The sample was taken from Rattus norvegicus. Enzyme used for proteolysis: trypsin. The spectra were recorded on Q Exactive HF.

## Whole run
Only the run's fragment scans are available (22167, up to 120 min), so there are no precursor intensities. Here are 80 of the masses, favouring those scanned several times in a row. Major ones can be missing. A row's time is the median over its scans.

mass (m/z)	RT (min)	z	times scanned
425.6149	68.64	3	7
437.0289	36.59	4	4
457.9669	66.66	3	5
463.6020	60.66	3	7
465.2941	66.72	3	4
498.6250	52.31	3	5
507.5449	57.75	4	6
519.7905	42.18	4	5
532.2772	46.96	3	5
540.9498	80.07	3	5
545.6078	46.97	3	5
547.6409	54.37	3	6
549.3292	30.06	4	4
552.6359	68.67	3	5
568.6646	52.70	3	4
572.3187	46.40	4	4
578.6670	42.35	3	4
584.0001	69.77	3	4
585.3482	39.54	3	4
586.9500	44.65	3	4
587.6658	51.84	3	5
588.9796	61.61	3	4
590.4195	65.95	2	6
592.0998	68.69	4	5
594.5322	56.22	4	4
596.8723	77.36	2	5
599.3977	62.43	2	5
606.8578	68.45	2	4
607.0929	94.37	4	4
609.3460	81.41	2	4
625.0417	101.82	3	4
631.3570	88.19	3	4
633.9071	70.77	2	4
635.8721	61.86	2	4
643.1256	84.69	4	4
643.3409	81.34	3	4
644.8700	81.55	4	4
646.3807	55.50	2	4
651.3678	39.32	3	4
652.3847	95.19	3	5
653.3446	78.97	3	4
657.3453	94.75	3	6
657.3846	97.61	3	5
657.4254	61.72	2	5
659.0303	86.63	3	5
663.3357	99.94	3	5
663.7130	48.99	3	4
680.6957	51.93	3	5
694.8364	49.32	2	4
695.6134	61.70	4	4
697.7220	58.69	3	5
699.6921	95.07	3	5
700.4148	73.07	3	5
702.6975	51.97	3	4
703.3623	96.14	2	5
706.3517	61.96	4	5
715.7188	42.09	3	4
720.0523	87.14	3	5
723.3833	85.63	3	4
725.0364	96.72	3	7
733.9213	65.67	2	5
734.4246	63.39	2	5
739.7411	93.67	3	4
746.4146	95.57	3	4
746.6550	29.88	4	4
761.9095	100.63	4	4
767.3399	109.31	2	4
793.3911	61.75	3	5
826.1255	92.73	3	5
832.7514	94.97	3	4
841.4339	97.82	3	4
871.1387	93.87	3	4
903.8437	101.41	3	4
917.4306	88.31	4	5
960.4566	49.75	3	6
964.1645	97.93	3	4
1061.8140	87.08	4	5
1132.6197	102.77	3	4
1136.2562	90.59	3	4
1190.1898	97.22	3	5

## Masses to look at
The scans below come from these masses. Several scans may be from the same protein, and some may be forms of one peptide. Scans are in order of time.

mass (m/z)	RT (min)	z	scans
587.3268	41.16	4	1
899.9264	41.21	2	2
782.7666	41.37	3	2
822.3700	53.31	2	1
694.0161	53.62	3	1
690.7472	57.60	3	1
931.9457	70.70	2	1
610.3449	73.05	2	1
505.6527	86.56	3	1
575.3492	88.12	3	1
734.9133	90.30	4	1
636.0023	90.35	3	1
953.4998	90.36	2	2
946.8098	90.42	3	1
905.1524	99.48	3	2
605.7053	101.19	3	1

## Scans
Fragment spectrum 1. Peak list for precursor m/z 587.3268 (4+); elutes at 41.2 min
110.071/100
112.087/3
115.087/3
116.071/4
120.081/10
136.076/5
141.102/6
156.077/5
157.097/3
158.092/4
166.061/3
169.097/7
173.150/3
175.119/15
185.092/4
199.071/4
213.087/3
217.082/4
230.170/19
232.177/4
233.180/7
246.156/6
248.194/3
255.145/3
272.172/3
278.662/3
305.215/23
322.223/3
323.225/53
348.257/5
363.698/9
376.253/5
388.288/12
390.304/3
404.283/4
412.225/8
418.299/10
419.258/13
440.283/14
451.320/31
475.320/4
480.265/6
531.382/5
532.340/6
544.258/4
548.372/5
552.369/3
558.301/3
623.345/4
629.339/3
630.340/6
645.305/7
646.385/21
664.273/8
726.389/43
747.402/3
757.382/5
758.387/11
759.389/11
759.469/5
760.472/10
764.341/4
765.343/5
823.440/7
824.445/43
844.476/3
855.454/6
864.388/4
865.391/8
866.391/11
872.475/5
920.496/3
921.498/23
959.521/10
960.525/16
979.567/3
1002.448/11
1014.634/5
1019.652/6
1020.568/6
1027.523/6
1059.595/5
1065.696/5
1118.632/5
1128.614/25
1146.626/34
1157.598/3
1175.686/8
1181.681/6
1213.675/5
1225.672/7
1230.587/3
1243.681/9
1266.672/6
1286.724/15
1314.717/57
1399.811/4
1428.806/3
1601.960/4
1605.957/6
Candidates:
1. [TMTpro]-ARPAGSDVSPALPPPAASQPR - 90%
Source protein: Serine/threonine-protein kinase 32C (Stk32c, D4A3D9)
Annotated peaks:
175.119  y1
272.172  y2
558.301  y5
629.339  y6
726.389  y7
363.698  y7++
823.440  y8
412.225  y8++
920.496  y9
376.253  b1
959.521  b7
480.265  b7++
158.092  y1-NH3
255.145  y2-NH3
348.257  a1
112.087  R-NH3 immonium
305.215  cleaved tag
Looks chimeric with: [TMTpro]-NLNLHTVC[Carbamidomethyl]EEAR/3 at m/z 587.31, with y2 246.156, b2 532.340, b3 646.385, y5 664.273, b4 759.469, y7 864.388

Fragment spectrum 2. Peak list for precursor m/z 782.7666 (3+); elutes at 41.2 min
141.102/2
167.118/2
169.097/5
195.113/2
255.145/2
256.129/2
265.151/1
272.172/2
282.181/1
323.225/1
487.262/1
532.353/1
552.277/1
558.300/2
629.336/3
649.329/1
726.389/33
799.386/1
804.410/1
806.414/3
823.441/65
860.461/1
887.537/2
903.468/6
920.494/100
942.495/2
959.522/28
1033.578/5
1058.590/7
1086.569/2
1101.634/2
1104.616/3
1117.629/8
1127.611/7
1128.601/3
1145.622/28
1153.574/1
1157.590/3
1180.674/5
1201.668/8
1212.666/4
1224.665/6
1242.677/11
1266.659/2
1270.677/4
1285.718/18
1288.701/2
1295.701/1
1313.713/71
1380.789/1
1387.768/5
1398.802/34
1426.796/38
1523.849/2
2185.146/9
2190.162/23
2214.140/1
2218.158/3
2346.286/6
The same neutral mass as scan 1, at another charge and at about the same time. Recurring here: scan 1's b7, y2, y5, y6, y7, y8 and y9.
Candidates:
1. [TMTpro]-ARPAGSDVSPALPPPAASQPR - 99%
Source protein: Serine/threonine-protein kinase 32C (Stk32c, D4A3D9)
Annotated peaks:
272.172  y2
487.262  y4
558.300  y5
629.336  y6
726.389  y7
823.441  y8
920.494  y9
1033.578  y10
1104.616  y11
1201.668  y12
1288.701  y13
1387.768  y14
532.353  b2
959.522  b7
1058.590  b8
1145.622  b9
1242.677  b10
1313.713  b11
1426.796  b12
1523.849  b13
255.145  y2-NH3
806.414  y8-NH3
903.468  y9-NH3
942.495  b7-NH3
1127.611  b9-H2O
1128.601  b9-NH3
1224.665  b10-H2O
1295.701  b11-H2O
1117.629  a9
1285.718  a11
1398.802  a12
2346.286  prec
141.102  internal-PA-CO
167.118  internal-PP-CO
169.097  internal-PA
195.113  internal-PP
256.129  internal-SPA
282.181  internal-PAL
552.277  internal-PPAASQ

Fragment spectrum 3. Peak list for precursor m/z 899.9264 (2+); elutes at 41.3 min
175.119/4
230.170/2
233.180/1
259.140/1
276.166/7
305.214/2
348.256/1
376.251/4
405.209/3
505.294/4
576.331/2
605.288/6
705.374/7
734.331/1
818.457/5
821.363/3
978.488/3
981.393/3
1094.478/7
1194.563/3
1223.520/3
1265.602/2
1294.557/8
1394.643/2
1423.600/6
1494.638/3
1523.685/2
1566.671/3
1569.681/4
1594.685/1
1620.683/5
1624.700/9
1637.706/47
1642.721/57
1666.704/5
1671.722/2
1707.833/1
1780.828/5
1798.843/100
Candidates:
1. [TMTpro]-AEAELC[Carbamidomethyl]SEAEETR - 99%
Source protein: Myosin heavy chain 14 (Myh14, A0A8I6A9A3)
Annotated peaks:
175.119  y1
276.166  y2
405.209  y3
605.288  y5
734.331  y6
821.363  y7
981.393  y8
1094.478  y9
1223.520  y10
1294.557  y11
1423.600  y12
376.251  b1
505.294  b2
576.331  b3
705.374  b4
818.457  b5
978.488  b6
1194.563  b8
1265.602  b9
1394.643  b10
1523.685  b11
259.140  y2-NH3
348.256  a1
1798.843  prec
305.214  cleaved tag

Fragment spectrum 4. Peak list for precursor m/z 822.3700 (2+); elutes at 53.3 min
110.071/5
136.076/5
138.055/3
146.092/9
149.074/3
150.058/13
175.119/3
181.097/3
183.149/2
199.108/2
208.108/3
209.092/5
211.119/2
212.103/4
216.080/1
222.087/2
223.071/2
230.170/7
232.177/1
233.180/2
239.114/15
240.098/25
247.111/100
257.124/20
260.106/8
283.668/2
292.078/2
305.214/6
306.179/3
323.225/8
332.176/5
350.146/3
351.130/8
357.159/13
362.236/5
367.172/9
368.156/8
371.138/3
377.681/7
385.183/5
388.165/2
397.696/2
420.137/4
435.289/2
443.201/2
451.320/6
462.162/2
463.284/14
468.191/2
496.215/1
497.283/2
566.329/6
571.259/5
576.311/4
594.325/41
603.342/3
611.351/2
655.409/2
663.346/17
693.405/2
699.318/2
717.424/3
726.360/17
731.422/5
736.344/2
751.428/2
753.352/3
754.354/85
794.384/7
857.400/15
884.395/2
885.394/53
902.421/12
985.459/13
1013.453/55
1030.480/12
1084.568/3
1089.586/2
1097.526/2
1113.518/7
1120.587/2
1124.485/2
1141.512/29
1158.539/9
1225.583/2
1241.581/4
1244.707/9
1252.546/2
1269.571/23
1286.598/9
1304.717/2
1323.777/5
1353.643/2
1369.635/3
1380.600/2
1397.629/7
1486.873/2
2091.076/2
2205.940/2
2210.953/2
Candidates:
1. [TMTpro]-GTMC[Carbamidomethyl]MQQQQPM - 99%
Source protein: Mitochondrial import receptor subunit TOM70 (Tomm70, Q75Q39)
Annotated peaks:
150.058  y1
247.111  y2
362.236  b1
463.284  b2
594.325  b3
754.354  b4
885.394  b5
1013.453  b6
1141.512  b7
1269.571  b8
1397.629  b9
357.159  y3-H2O
576.311  b3-H2O
736.344  b4-H2O
1124.485  b7-NH3
1252.546  b8-NH3
1380.600  b9-NH3
435.289  a2
566.329  a3
726.360  a4
857.400  a5
985.459  a6
1113.518  a7
1241.581  a8
1369.635  a9
257.124  internal-QQ
260.106  internal-MQ
292.078  internal-MC[Carbamidomethyl]
385.183  internal-QQQ
388.165  internal-MQQ
420.137  internal-C[Carbamidomethyl]MQ
305.214  cleaved tag

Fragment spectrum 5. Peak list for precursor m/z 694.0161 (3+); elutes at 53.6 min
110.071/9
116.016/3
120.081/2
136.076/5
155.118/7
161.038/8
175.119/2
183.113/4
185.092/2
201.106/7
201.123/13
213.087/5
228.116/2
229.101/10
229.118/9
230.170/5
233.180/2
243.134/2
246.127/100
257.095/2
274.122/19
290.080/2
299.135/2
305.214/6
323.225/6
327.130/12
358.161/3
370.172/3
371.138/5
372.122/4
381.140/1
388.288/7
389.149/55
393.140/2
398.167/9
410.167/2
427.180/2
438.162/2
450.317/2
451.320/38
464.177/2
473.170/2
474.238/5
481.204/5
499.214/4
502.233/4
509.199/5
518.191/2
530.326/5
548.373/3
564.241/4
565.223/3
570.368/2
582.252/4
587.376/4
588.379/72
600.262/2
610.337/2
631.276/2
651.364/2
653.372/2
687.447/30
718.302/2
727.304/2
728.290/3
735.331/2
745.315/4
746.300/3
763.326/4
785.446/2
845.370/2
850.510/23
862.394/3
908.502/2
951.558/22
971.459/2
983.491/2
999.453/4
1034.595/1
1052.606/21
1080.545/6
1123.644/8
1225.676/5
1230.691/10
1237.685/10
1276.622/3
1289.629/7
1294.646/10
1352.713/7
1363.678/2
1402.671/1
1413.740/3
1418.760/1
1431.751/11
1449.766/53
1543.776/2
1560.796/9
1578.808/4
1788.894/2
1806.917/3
Candidates:
1. C[Carbamidomethyl]IDLEPDNATTYVHK[TMTpro] - 99%
Source protein: Mitochondrial import receptor subunit TOM70 (Tomm70, Q75Q39)
Annotated peaks:
451.320  y1
588.379  y2
687.447  y3
850.510  y4
951.558  y5
1052.606  y6
1123.644  y7
1237.685  y8
1352.713  y9
1449.766  y10
1578.808  y11
1806.917  y13
274.122  b2
389.149  b3
502.233  b4
631.276  b5
570.368  y2-H2O
1034.595  y6-H2O
610.337  y8-H2O++
1431.751  y10-H2O
1560.796  y11-H2O
1788.894  y13-H2O
371.138  b3-H2O
246.127  a2
474.238  a4
185.092  internal-PD-CO
201.123  internal-ID-CO
213.087  internal-PD
229.118  internal-ID
243.134  internal-LE
327.130  internal-PDN
358.161  internal-DLE
398.167  internal-PDNA
499.214  internal-PDNAT
600.262  internal-PDNATT
110.071  H immonium
136.076  Y immonium
305.214  cleaved tag

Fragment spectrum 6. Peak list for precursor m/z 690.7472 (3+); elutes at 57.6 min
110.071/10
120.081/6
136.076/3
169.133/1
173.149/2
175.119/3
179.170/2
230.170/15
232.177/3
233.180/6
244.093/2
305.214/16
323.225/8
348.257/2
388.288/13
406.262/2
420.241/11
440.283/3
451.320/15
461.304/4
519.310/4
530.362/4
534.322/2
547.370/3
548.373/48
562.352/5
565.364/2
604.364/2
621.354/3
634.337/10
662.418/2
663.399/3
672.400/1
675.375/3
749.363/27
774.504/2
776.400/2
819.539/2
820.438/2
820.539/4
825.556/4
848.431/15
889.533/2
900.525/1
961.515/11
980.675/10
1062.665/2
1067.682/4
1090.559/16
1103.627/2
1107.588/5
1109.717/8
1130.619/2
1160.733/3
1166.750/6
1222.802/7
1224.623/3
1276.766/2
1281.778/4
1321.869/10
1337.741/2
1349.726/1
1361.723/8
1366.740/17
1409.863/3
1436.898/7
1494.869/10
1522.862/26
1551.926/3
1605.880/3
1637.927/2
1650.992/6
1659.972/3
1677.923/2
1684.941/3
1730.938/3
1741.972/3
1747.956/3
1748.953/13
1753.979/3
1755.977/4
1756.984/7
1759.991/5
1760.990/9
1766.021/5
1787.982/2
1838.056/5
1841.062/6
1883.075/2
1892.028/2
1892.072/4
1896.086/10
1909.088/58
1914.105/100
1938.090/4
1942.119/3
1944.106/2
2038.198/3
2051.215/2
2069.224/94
Candidates:
1. [TMTpro]-DVDDVLEK[TMTpro]PK[TMTpro] - 99%
Source protein: Molybdopterin synthase catalytic subunit (Mocs2, Q6AY59)
Annotated peaks:
451.320  y1
548.373  y2
980.675  y3
1109.717  y4
1222.802  y5
1321.869  y6
1436.898  y7
1551.926  y8
1650.992  y9
420.241  b1
519.310  b2
634.337  b3
749.363  b4
848.431  b5
961.515  b6
1090.559  b7
1522.862  b8
530.362  y2-H2O
820.438  a5
1494.869  a8
774.504  internal-VLEK[TMTpro]
305.214  cleaved tag

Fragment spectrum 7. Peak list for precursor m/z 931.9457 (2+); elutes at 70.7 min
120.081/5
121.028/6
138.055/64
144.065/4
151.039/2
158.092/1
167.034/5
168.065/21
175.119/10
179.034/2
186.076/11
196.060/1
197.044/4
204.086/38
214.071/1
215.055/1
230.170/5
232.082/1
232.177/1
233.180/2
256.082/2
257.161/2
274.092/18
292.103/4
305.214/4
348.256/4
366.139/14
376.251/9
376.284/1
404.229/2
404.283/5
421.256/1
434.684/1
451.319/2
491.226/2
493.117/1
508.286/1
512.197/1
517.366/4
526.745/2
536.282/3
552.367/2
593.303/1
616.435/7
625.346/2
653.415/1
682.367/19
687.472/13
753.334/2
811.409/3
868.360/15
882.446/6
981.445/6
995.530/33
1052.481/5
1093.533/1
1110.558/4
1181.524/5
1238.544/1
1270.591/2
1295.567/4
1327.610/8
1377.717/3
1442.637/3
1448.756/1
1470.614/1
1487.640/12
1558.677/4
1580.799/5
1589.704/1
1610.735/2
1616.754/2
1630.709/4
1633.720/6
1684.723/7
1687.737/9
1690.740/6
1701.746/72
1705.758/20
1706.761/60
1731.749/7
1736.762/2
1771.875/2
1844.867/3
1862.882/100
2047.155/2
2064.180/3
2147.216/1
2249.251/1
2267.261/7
Candidates:
1. [TMTpro]-AC[Carbamidomethyl]GC[Carbamidomethyl]DLAEGGFFVR - 99%
Source protein: Actin-binding LIM protein 2 (Ablim2, Q6KC51)
Annotated peaks:
175.119  y1
421.256  y3
625.346  y5
682.367  y6
811.409  y7
882.446  y8
995.530  y9
1110.558  y10
1270.591  y11
1327.610  y12
1487.640  y13
376.251  b1
536.282  b2
593.303  b3
753.334  b4
868.360  b5
981.445  b6
1052.481  b7
1181.524  b8
1238.544  b9
1295.567  b10
1442.637  b11
1589.704  b12
158.092  y1-NH3
257.161  y2-NH3
404.229  y3-NH3
1093.533  y10-NH3
1470.614  y13-NH3
348.256  a1
508.286  a2
1862.882  prec
493.117  internal-C[Carbamidomethyl]GC[Carbamidomethyl]D
120.081  F immonium
305.214  cleaved tag

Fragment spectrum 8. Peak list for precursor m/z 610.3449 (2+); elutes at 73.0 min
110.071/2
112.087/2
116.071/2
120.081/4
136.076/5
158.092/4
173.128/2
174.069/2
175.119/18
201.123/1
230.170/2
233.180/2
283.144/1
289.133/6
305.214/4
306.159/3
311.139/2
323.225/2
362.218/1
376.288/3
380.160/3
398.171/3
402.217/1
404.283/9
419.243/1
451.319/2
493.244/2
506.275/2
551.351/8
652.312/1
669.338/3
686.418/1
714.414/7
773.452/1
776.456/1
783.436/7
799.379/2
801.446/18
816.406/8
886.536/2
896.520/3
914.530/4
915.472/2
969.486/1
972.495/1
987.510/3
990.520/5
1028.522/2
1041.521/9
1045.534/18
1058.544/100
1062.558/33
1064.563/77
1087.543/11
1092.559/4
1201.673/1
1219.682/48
Candidates:
1. [TMTpro]-VFYSIMR - 99%
Source protein: Epoxide hydrolase 1 (Ephx1, P07687)
Annotated peaks:
175.119  y1
306.159  y2
419.243  y3
506.275  y4
669.338  y5
816.406  y6
404.283  b1
551.351  b2
714.414  b3
801.446  b4
914.530  b5
158.092  y1-NH3
289.133  y2-NH3
402.217  y3-NH3
652.312  y5-NH3
799.379  y6-NH3
783.436  b4-H2O
896.520  b5-H2O
376.288  a1
686.418  a3
773.452  a4
886.536  a5
1219.682  prec
380.160  internal-FYS-H2O
398.171  internal-FYS
112.087  R-NH3 immonium
120.081  F immonium
136.076  Y immonium
305.214  cleaved tag

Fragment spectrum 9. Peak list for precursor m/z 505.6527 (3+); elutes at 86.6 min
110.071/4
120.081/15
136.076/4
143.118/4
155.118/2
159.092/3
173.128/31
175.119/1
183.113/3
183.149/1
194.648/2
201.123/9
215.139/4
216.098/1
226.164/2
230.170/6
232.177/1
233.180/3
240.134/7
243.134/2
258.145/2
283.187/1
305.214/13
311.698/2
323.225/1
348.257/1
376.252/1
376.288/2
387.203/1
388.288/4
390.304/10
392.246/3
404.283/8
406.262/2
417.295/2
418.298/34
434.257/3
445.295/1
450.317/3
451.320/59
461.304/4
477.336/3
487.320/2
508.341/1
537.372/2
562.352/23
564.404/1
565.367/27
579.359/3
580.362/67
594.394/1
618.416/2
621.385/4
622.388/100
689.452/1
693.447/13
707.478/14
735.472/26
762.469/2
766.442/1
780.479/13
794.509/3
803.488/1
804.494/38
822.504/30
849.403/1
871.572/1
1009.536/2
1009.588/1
Candidates:
1. [TMTpro]-LFGISLEK[TMTpro] - 99%
Source protein: thioredoxin-disulfide reductase (NADPH) (Txnrd3, A0A0G2K0G3)
Annotated peaks:
451.320  y1
226.164  y1++
580.362  y2
693.447  y3
780.479  y4
418.298  b1
565.367  b2
622.388  b3
735.472  b4
822.504  b5
562.352  y2-H2O
762.469  y4-H2O
804.494  b5-H2O
390.304  a1
537.372  a2
594.394  a3
707.478  a4
794.509  a5
173.128  internal-IS-CO
183.113  internal-IS-H2O
201.123  internal-IS
215.139  internal-LE-CO
240.134  internal-GIS-H2O
243.134  internal-LE
258.145  internal-GIS
120.081  F immonium
305.214  cleaved tag

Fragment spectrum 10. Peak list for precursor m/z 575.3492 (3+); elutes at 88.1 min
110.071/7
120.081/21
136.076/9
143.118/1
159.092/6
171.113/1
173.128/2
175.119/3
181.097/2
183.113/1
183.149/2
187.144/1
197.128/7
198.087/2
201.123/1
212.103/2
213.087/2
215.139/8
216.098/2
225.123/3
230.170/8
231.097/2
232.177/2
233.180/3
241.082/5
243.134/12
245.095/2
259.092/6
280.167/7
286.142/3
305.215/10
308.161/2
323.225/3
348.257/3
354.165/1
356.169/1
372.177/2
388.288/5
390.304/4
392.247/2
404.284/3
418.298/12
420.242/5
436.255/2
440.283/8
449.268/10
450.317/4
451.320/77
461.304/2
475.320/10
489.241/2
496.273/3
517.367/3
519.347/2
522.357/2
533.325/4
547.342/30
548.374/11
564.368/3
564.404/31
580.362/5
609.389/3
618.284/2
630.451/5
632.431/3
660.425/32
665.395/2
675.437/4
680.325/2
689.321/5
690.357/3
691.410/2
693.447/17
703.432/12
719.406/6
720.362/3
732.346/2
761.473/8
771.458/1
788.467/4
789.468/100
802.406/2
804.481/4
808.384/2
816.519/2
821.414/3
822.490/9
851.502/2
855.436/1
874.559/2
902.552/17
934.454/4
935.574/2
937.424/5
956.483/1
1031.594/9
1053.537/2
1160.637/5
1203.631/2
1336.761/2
Candidates:
1. [TMTpro]-LELELEELK[TMTpro] - 99%
Source protein: Myosin heavy chain 14 (Myh14, A0A8I6A9A3)
Annotated peaks:
451.320  y1
564.404  y2
693.447  y3
822.490  y4
935.574  y5
436.255  y8+++
418.298  b1
547.342  b2
660.425  b3
789.468  b4
902.552  b5
1031.594  b6
1160.637  b7
675.437  y3-H2O
804.481  y4-H2O
771.458  b4-H2O
390.304  a1
519.347  a2
632.431  a3
761.473  a4
874.559  a5
215.139  internal-EL-CO
225.123  internal-EL-H2O
231.097  internal-EE-CO
241.082  internal-EE-H2O
243.134  internal-EL
259.092  internal-EE
354.165  internal-ELE-H2O
372.177  internal-ELE
305.215  cleaved tag

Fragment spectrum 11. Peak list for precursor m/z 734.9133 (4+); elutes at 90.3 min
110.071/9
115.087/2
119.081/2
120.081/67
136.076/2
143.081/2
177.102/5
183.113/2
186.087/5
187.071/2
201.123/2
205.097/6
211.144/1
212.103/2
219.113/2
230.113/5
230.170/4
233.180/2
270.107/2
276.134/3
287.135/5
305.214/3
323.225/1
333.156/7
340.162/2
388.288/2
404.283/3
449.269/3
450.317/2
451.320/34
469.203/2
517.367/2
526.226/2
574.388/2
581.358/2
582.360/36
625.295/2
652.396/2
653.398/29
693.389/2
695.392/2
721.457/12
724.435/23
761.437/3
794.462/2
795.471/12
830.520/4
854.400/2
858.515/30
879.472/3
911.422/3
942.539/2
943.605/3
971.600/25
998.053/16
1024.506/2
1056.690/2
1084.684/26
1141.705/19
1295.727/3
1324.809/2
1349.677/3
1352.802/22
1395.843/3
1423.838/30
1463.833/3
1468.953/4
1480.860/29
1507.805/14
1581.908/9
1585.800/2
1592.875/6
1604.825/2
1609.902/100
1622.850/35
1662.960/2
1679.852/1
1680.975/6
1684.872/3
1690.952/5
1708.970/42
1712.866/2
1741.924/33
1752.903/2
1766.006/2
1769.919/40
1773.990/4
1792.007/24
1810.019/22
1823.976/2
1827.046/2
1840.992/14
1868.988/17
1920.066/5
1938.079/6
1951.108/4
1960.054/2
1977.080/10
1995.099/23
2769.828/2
Candidates:
1. [TMTpro]-VIGFHLLGPNAGEVTQGFAAAMK[TMTpro] - 99%
Source protein: thioredoxin-disulfide reductase (NADPH) (Txnrd3, A0A0G2K0G3)
Annotated peaks:
451.320  y1
582.360  y2
653.398  y3
724.435  y4
795.471  y5
942.539  y6
404.283  b1
517.367  b2
574.388  b3
721.457  b4
858.515  b5
971.600  b6
1084.684  b7
1141.705  b8
1352.802  b10
1423.838  b11
1480.860  b12
1609.902  b13
1708.970  b14
1810.019  b15
1938.079  b16
1995.099  b17
998.053  b17++
1463.833  b12-NH3
1592.875  b13-NH3
1690.952  b14-H2O
1792.007  b15-H2O
1920.066  b16-H2O
1977.080  b17-H2O
830.520  a5
943.605  a6
1056.690  a7
1324.809  a10
1395.843  a11
1581.908  a13
1680.975  a14
115.087  internal-AA-CO
143.081  internal-AA
177.102  internal-GF-CO
183.113  internal-VT-H2O
186.087  internal-NA
187.071  internal-GE
201.123  internal-VT
205.097  internal-GF
212.103  internal-PN
219.113  internal-FA
230.113  internal-TQ
276.134  internal-GFA
287.135  internal-TQG
333.156  internal-QGF
340.162  internal-GPNA
469.203  internal-PNAGE
110.071  H immonium
120.081  F immonium
305.214  cleaved tag

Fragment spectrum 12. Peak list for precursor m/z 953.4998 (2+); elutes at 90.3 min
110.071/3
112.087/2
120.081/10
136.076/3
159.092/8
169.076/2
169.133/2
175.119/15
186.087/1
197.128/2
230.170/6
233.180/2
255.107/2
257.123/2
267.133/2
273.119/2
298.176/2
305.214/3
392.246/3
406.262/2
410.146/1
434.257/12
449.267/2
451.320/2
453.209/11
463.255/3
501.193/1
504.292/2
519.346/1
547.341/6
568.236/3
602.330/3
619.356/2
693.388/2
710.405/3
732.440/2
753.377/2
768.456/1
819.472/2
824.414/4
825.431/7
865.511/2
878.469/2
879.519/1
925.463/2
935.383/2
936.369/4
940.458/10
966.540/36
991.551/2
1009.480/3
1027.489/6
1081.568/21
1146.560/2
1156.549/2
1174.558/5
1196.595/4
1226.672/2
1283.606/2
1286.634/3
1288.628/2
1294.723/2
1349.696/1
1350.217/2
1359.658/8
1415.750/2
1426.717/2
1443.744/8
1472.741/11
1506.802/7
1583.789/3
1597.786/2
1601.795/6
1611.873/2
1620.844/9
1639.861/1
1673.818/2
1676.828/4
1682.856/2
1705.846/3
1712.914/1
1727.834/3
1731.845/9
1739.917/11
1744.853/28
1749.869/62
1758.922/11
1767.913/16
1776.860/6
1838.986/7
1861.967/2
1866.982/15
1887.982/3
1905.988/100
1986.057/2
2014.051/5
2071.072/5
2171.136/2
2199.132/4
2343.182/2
Candidates:
1. [TMTpro]-EIYDDSFIRPVTF - 99%
Source protein: UDP-glucose:glycoprotein glucosyltransferase 1 (Uggt1, Q9JLA3)
Annotated peaks:
267.133  y2
463.255  y4
619.356  y5
732.440  y6
966.540  y8
1081.568  y9
1196.595  y10
1359.658  y11
1472.741  y12
434.257  b1
547.341  b2
710.405  b3
825.431  b4
940.458  b5
1027.489  b6
1174.558  b7
1443.744  b9
1639.861  b11
602.330  y5-NH3
1009.480  b6-H2O
1156.549  b7-H2O
1426.717  b9-NH3
406.262  a1
519.346  a2
1146.560  a7
1415.750  a9
1611.873  a11
1905.988  prec
298.176  internal-PVT
504.292  internal-SFIR
112.087  R-NH3 immonium
120.081  F immonium
136.076  Y immonium
305.214  cleaved tag

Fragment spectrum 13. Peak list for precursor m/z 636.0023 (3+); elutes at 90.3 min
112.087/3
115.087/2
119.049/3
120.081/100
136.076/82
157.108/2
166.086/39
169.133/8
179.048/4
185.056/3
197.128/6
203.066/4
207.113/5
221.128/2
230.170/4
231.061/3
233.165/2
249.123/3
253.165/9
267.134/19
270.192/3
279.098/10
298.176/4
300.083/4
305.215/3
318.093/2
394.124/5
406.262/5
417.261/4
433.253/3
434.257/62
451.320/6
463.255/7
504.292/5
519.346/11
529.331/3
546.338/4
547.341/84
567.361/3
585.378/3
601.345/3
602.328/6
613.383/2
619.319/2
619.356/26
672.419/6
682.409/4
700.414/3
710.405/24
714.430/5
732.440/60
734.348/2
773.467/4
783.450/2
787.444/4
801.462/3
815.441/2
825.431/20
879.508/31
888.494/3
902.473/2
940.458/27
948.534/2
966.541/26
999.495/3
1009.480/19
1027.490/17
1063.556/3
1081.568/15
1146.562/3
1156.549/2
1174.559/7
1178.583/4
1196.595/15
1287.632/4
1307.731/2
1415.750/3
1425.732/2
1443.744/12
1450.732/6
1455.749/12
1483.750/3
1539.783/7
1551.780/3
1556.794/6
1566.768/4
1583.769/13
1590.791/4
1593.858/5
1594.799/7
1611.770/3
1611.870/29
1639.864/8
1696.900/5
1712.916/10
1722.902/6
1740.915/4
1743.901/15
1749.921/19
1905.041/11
The same neutral mass as scan 12, in a different charge state and at about the same time. Recurring here: that scan's b11, y2, y4, y5, y6, y8, y9 and y10.
Candidates:
1. [TMTpro]-EIYDDSFIRPVTF - 99%
Source protein: UDP-glucose:glycoprotein glucosyltransferase 1 (Uggt1, Q9JLA3)
Annotated peaks:
166.086  y1
267.134  y2
463.255  y4
619.356  y5
732.440  y6
879.508  y7
966.541  y8
1081.568  y9
1196.595  y10
434.257  b1
547.341  b2
710.405  b3
825.431  b4
940.458  b5
1027.490  b6
1174.559  b7
1287.632  b8
1443.744  b9
1639.864  b11
1740.915  b12
249.123  y2-H2O
601.345  y5-H2O
602.328  y5-NH3
714.430  y6-H2O
948.534  y8-H2O
1063.556  y9-H2O
1178.583  y10-H2O
529.331  b2-H2O
1009.480  b6-H2O
1156.549  b7-H2O
1425.732  b9-H2O
1722.902  b12-H2O
406.262  a1
519.346  a2
682.409  a3
999.495  a6
1146.562  a7
1415.750  a9
1611.870  a11
1712.916  a12
169.133  internal-PV-CO
185.056  internal-DS-H2O
197.128  internal-PV
203.066  internal-DS
231.061  internal-DD
270.192  internal-IR
279.098  internal-YD
298.176  internal-PVT
300.083  internal-DDS-H2O
318.093  internal-DDS
394.124  internal-YDD
417.261  internal-FIR
504.292  internal-SFIR
112.087  R-NH3 immonium
120.081  F immonium
136.076  Y immonium
305.215  cleaved tag

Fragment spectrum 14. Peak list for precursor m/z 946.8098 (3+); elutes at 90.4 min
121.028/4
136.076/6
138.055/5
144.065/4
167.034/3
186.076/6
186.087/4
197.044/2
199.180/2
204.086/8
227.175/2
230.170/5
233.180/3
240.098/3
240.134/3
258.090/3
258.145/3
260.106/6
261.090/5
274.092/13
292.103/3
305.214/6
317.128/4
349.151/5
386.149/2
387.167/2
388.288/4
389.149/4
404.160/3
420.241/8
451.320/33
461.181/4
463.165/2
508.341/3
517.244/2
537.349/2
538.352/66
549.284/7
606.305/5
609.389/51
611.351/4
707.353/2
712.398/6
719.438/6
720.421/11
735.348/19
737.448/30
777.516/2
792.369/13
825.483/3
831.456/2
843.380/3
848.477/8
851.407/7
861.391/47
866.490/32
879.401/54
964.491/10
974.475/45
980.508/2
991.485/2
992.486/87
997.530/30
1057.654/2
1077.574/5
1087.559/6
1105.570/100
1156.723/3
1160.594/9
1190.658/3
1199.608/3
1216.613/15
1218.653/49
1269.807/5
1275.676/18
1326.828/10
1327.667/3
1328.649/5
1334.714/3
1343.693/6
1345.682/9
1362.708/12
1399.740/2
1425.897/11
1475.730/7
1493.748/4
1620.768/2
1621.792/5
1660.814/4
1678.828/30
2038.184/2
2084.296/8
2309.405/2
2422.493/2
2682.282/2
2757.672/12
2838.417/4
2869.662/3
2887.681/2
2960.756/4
Candidates:
1. [TMTpro]-DEGEGSLLLGSMQGYMEQASK[TMTpro] - 99%
Source protein: Apolipoprotein C-III (Apoc3, A0ABK0LZU0)
Annotated peaks:
451.320  y1
538.352  y2
609.389  y3
737.448  y4
866.490  y5
997.530  y6
1160.594  y7
1345.682  y9
1620.768  y12
980.508  y15++
420.241  b1
549.284  b2
606.305  b3
735.348  b4
792.369  b5
879.401  b6
992.486  b7
1105.570  b8
1218.653  b9
1275.676  b10
1362.708  b11
1493.748  b12
1621.792  b13
1678.828  b14
719.438  y4-H2O
720.421  y4-NH3
848.477  y5-H2O
1199.608  y8-H2O
1327.667  y9-H2O
1328.649  y9-NH3
861.391  b6-H2O
974.475  b7-H2O
1087.559  b8-H2O
1475.730  b12-H2O
1660.814  b14-H2O
707.353  a4
851.407  a6
964.491  a7
1077.574  a8
1190.658  a9
1334.714  a11
2838.417  prec
186.087  internal-QG
199.180  internal-LL-CO
227.175  internal-LL
240.134  internal-GSL-H2O
258.145  internal-GSL
260.106  internal-MQ
261.090  internal-ME
317.128  internal-MQG
349.151  internal-QGY
389.149  internal-MEQ
404.160  internal-GSMQ
136.076  Y immonium
305.214  cleaved tag

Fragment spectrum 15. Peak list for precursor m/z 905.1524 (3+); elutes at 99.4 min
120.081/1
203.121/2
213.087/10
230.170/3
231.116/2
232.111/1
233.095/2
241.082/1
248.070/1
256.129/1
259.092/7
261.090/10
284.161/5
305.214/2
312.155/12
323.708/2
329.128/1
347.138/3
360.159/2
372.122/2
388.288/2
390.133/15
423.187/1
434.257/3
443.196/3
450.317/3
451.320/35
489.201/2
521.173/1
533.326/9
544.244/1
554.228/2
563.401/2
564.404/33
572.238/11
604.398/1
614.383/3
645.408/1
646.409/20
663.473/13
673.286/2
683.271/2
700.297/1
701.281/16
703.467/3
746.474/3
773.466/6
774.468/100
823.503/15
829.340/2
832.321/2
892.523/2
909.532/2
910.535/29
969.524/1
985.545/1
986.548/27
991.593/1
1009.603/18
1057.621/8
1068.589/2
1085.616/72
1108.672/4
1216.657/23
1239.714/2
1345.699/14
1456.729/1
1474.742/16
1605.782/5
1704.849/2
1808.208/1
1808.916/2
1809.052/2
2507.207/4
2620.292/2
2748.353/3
Candidates:
1. [TMTpro]-EVIQPDVMEEMVVSC[Carbamidomethyl]VIK[TMTpro] - 99%
Source protein: HECT domain E3 ubiquitin protein ligase 4 (Hectd4, A0A8I5ZZM0)
Annotated peaks:
451.320  y1
564.404  y2
663.473  y3
823.503  y4
910.535  y5
1009.603  y6
1108.672  y7
1239.714  y8
434.257  b1
533.326  b2
646.409  b3
774.468  b4
986.548  b6
1085.616  b7
1216.657  b8
1345.699  b9
1474.742  b10
1605.782  b11
1704.849  b12
892.523  y5-H2O
991.593  y6-H2O
969.524  b6-NH3
1068.589  b7-NH3
1456.729  b10-H2O
746.474  a4
1057.621  a7
203.121  internal-VM-CO
213.087  internal-PD
231.116  internal-VM
233.095  internal-ME-CO
241.082  internal-EE-H2O
248.070  internal-SC[Carbamidomethyl]
259.092  internal-EE
261.090  internal-ME
312.155  internal-PDV
329.128  internal-VSC[Carbamidomethyl]-H2O
347.138  internal-VSC[Carbamidomethyl]
360.159  internal-VME
372.122  internal-MEE-H2O
390.133  internal-MEE
443.196  internal-PDVM
489.201  internal-VMEE
521.173  internal-MEEM
572.238  internal-PDVME
701.281  internal-PDVMEE
305.214  cleaved tag

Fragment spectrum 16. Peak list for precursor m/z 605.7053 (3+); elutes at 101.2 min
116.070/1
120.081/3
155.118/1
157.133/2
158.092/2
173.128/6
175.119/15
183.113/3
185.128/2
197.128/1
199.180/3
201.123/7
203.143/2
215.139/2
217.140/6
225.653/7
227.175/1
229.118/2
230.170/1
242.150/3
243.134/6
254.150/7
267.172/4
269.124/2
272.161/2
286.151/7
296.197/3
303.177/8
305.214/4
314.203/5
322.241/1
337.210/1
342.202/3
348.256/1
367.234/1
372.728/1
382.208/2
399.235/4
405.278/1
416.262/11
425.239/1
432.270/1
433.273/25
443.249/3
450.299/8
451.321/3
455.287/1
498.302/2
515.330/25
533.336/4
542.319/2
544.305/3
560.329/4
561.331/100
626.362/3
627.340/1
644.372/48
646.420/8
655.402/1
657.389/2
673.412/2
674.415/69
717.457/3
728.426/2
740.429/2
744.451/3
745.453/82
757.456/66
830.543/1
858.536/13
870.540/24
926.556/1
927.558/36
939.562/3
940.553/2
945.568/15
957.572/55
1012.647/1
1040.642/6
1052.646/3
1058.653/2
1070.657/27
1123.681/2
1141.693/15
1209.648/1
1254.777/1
Candidates:
1. [TMTpro]-QQLALSLLEVLQR - 99%
Source protein: Focadhesin (Focad, F1LU27)
Annotated peaks:
175.119  y1
303.177  y2
416.262  y3
515.330  y4
644.372  y5
757.456  y6
870.540  y7
957.572  y8
1070.657  y9
1141.693  y10
1254.777  y11
433.273  b1
561.331  b2
674.415  b3
745.453  b4
858.536  b5
945.568  b6
1058.653  b7
158.092  y1-NH3
286.151  y2-NH3
399.235  y3-NH3
498.302  y4-NH3
626.362  y5-H2O
627.340  y5-NH3
740.429  y6-NH3
939.562  y8-H2O
940.553  y8-NH3
1052.646  y9-H2O
1123.681  y10-H2O
544.305  b2-NH3
657.389  b3-NH3
728.426  b4-NH3
927.558  b6-H2O
1040.642  b7-H2O
405.278  a1
533.336  a2
646.420  a3
717.457  a4
830.543  a5
157.133  internal-LA-CO
173.128  internal-LS-CO
183.113  internal-LS-H2O
185.128  internal-LA
199.180  internal-LL-CO
201.123  internal-LS
215.139  internal-LE-CO
227.175  internal-LL
229.118  internal-EV
242.150  internal-QL
243.134  internal-LE
254.150  internal-ALS-H2O
272.161  internal-ALS
342.202  internal-LEV
443.249  internal-SLLE
455.287  internal-LLEV
305.214  cleaved tag

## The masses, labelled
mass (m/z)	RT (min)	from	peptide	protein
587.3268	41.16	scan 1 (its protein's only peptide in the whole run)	[TMTpro]-ARPAGSDVSPALPPPAASQPR	Stk32c (rests on one peptide)
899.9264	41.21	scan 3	[TMTpro]-AEAELC[Carbamidomethyl]SEAEETR	Myh14
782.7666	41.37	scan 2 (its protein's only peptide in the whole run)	[TMTpro]-ARPAGSDVSPALPPPAASQPR	Stk32c (rests on one peptide)
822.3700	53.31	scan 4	[TMTpro]-GTMC[Carbamidomethyl]MQQQQPM	Tomm70
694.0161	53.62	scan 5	C[Carbamidomethyl]IDLEPDNATTYVHK[TMTpro]	Tomm70
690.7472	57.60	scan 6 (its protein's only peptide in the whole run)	[TMTpro]-DVDDVLEK[TMTpro]PK[TMTpro]	Mocs2 (rests on one peptide)
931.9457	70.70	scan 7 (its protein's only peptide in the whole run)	[TMTpro]-AC[Carbamidomethyl]GC[Carbamidomethyl]DLAEGGFFVR	Ablim2 (rests on one peptide)
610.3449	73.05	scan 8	[TMTpro]-VFYSIMR	Ephx1
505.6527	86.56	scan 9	[TMTpro]-LFGISLEK[TMTpro]	Txnrd3
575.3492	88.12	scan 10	[TMTpro]-LELELEELK[TMTpro]	Myh14
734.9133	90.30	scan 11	[TMTpro]-VIGFHLLGPNAGEVTQGFAAAMK[TMTpro]	Txnrd3
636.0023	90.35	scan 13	[TMTpro]-EIYDDSFIRPVTF	Uggt1
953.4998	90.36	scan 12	[TMTpro]-EIYDDSFIRPVTF	Uggt1
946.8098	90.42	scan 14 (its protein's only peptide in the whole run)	[TMTpro]-DEGEGSLLLGSMQGYMEQASK[TMTpro]	Apoc3 (rests on one peptide)
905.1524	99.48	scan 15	[TMTpro]-EVIQPDVMEEMVVSC[Carbamidomethyl]VIK[TMTpro]	Hectd4
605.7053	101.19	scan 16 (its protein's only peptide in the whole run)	[TMTpro]-QQLALSLLEVLQR	Focad (rests on one peptide)

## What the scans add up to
- Scans 3 and 10: 2 peptides of Myosin heavy chain 14 (Myh14, A0A8I6A9A3). These scans cover residues 960-972 and 1684-1692 of its 2041 residues.
- Scans 4 and 5: 2 peptides of Mitochondrial import receptor subunit TOM70 (Tomm70, Q75Q39). These scans cover residues 376-386 and 504-518 of its 610 residues.
- Scans 9 and 11: 2 peptides of thioredoxin-disulfide reductase (NADPH) (Txnrd3, A0A0G2K0G3). These scans cover residues 354-361 and 432-454 of its 506 residues.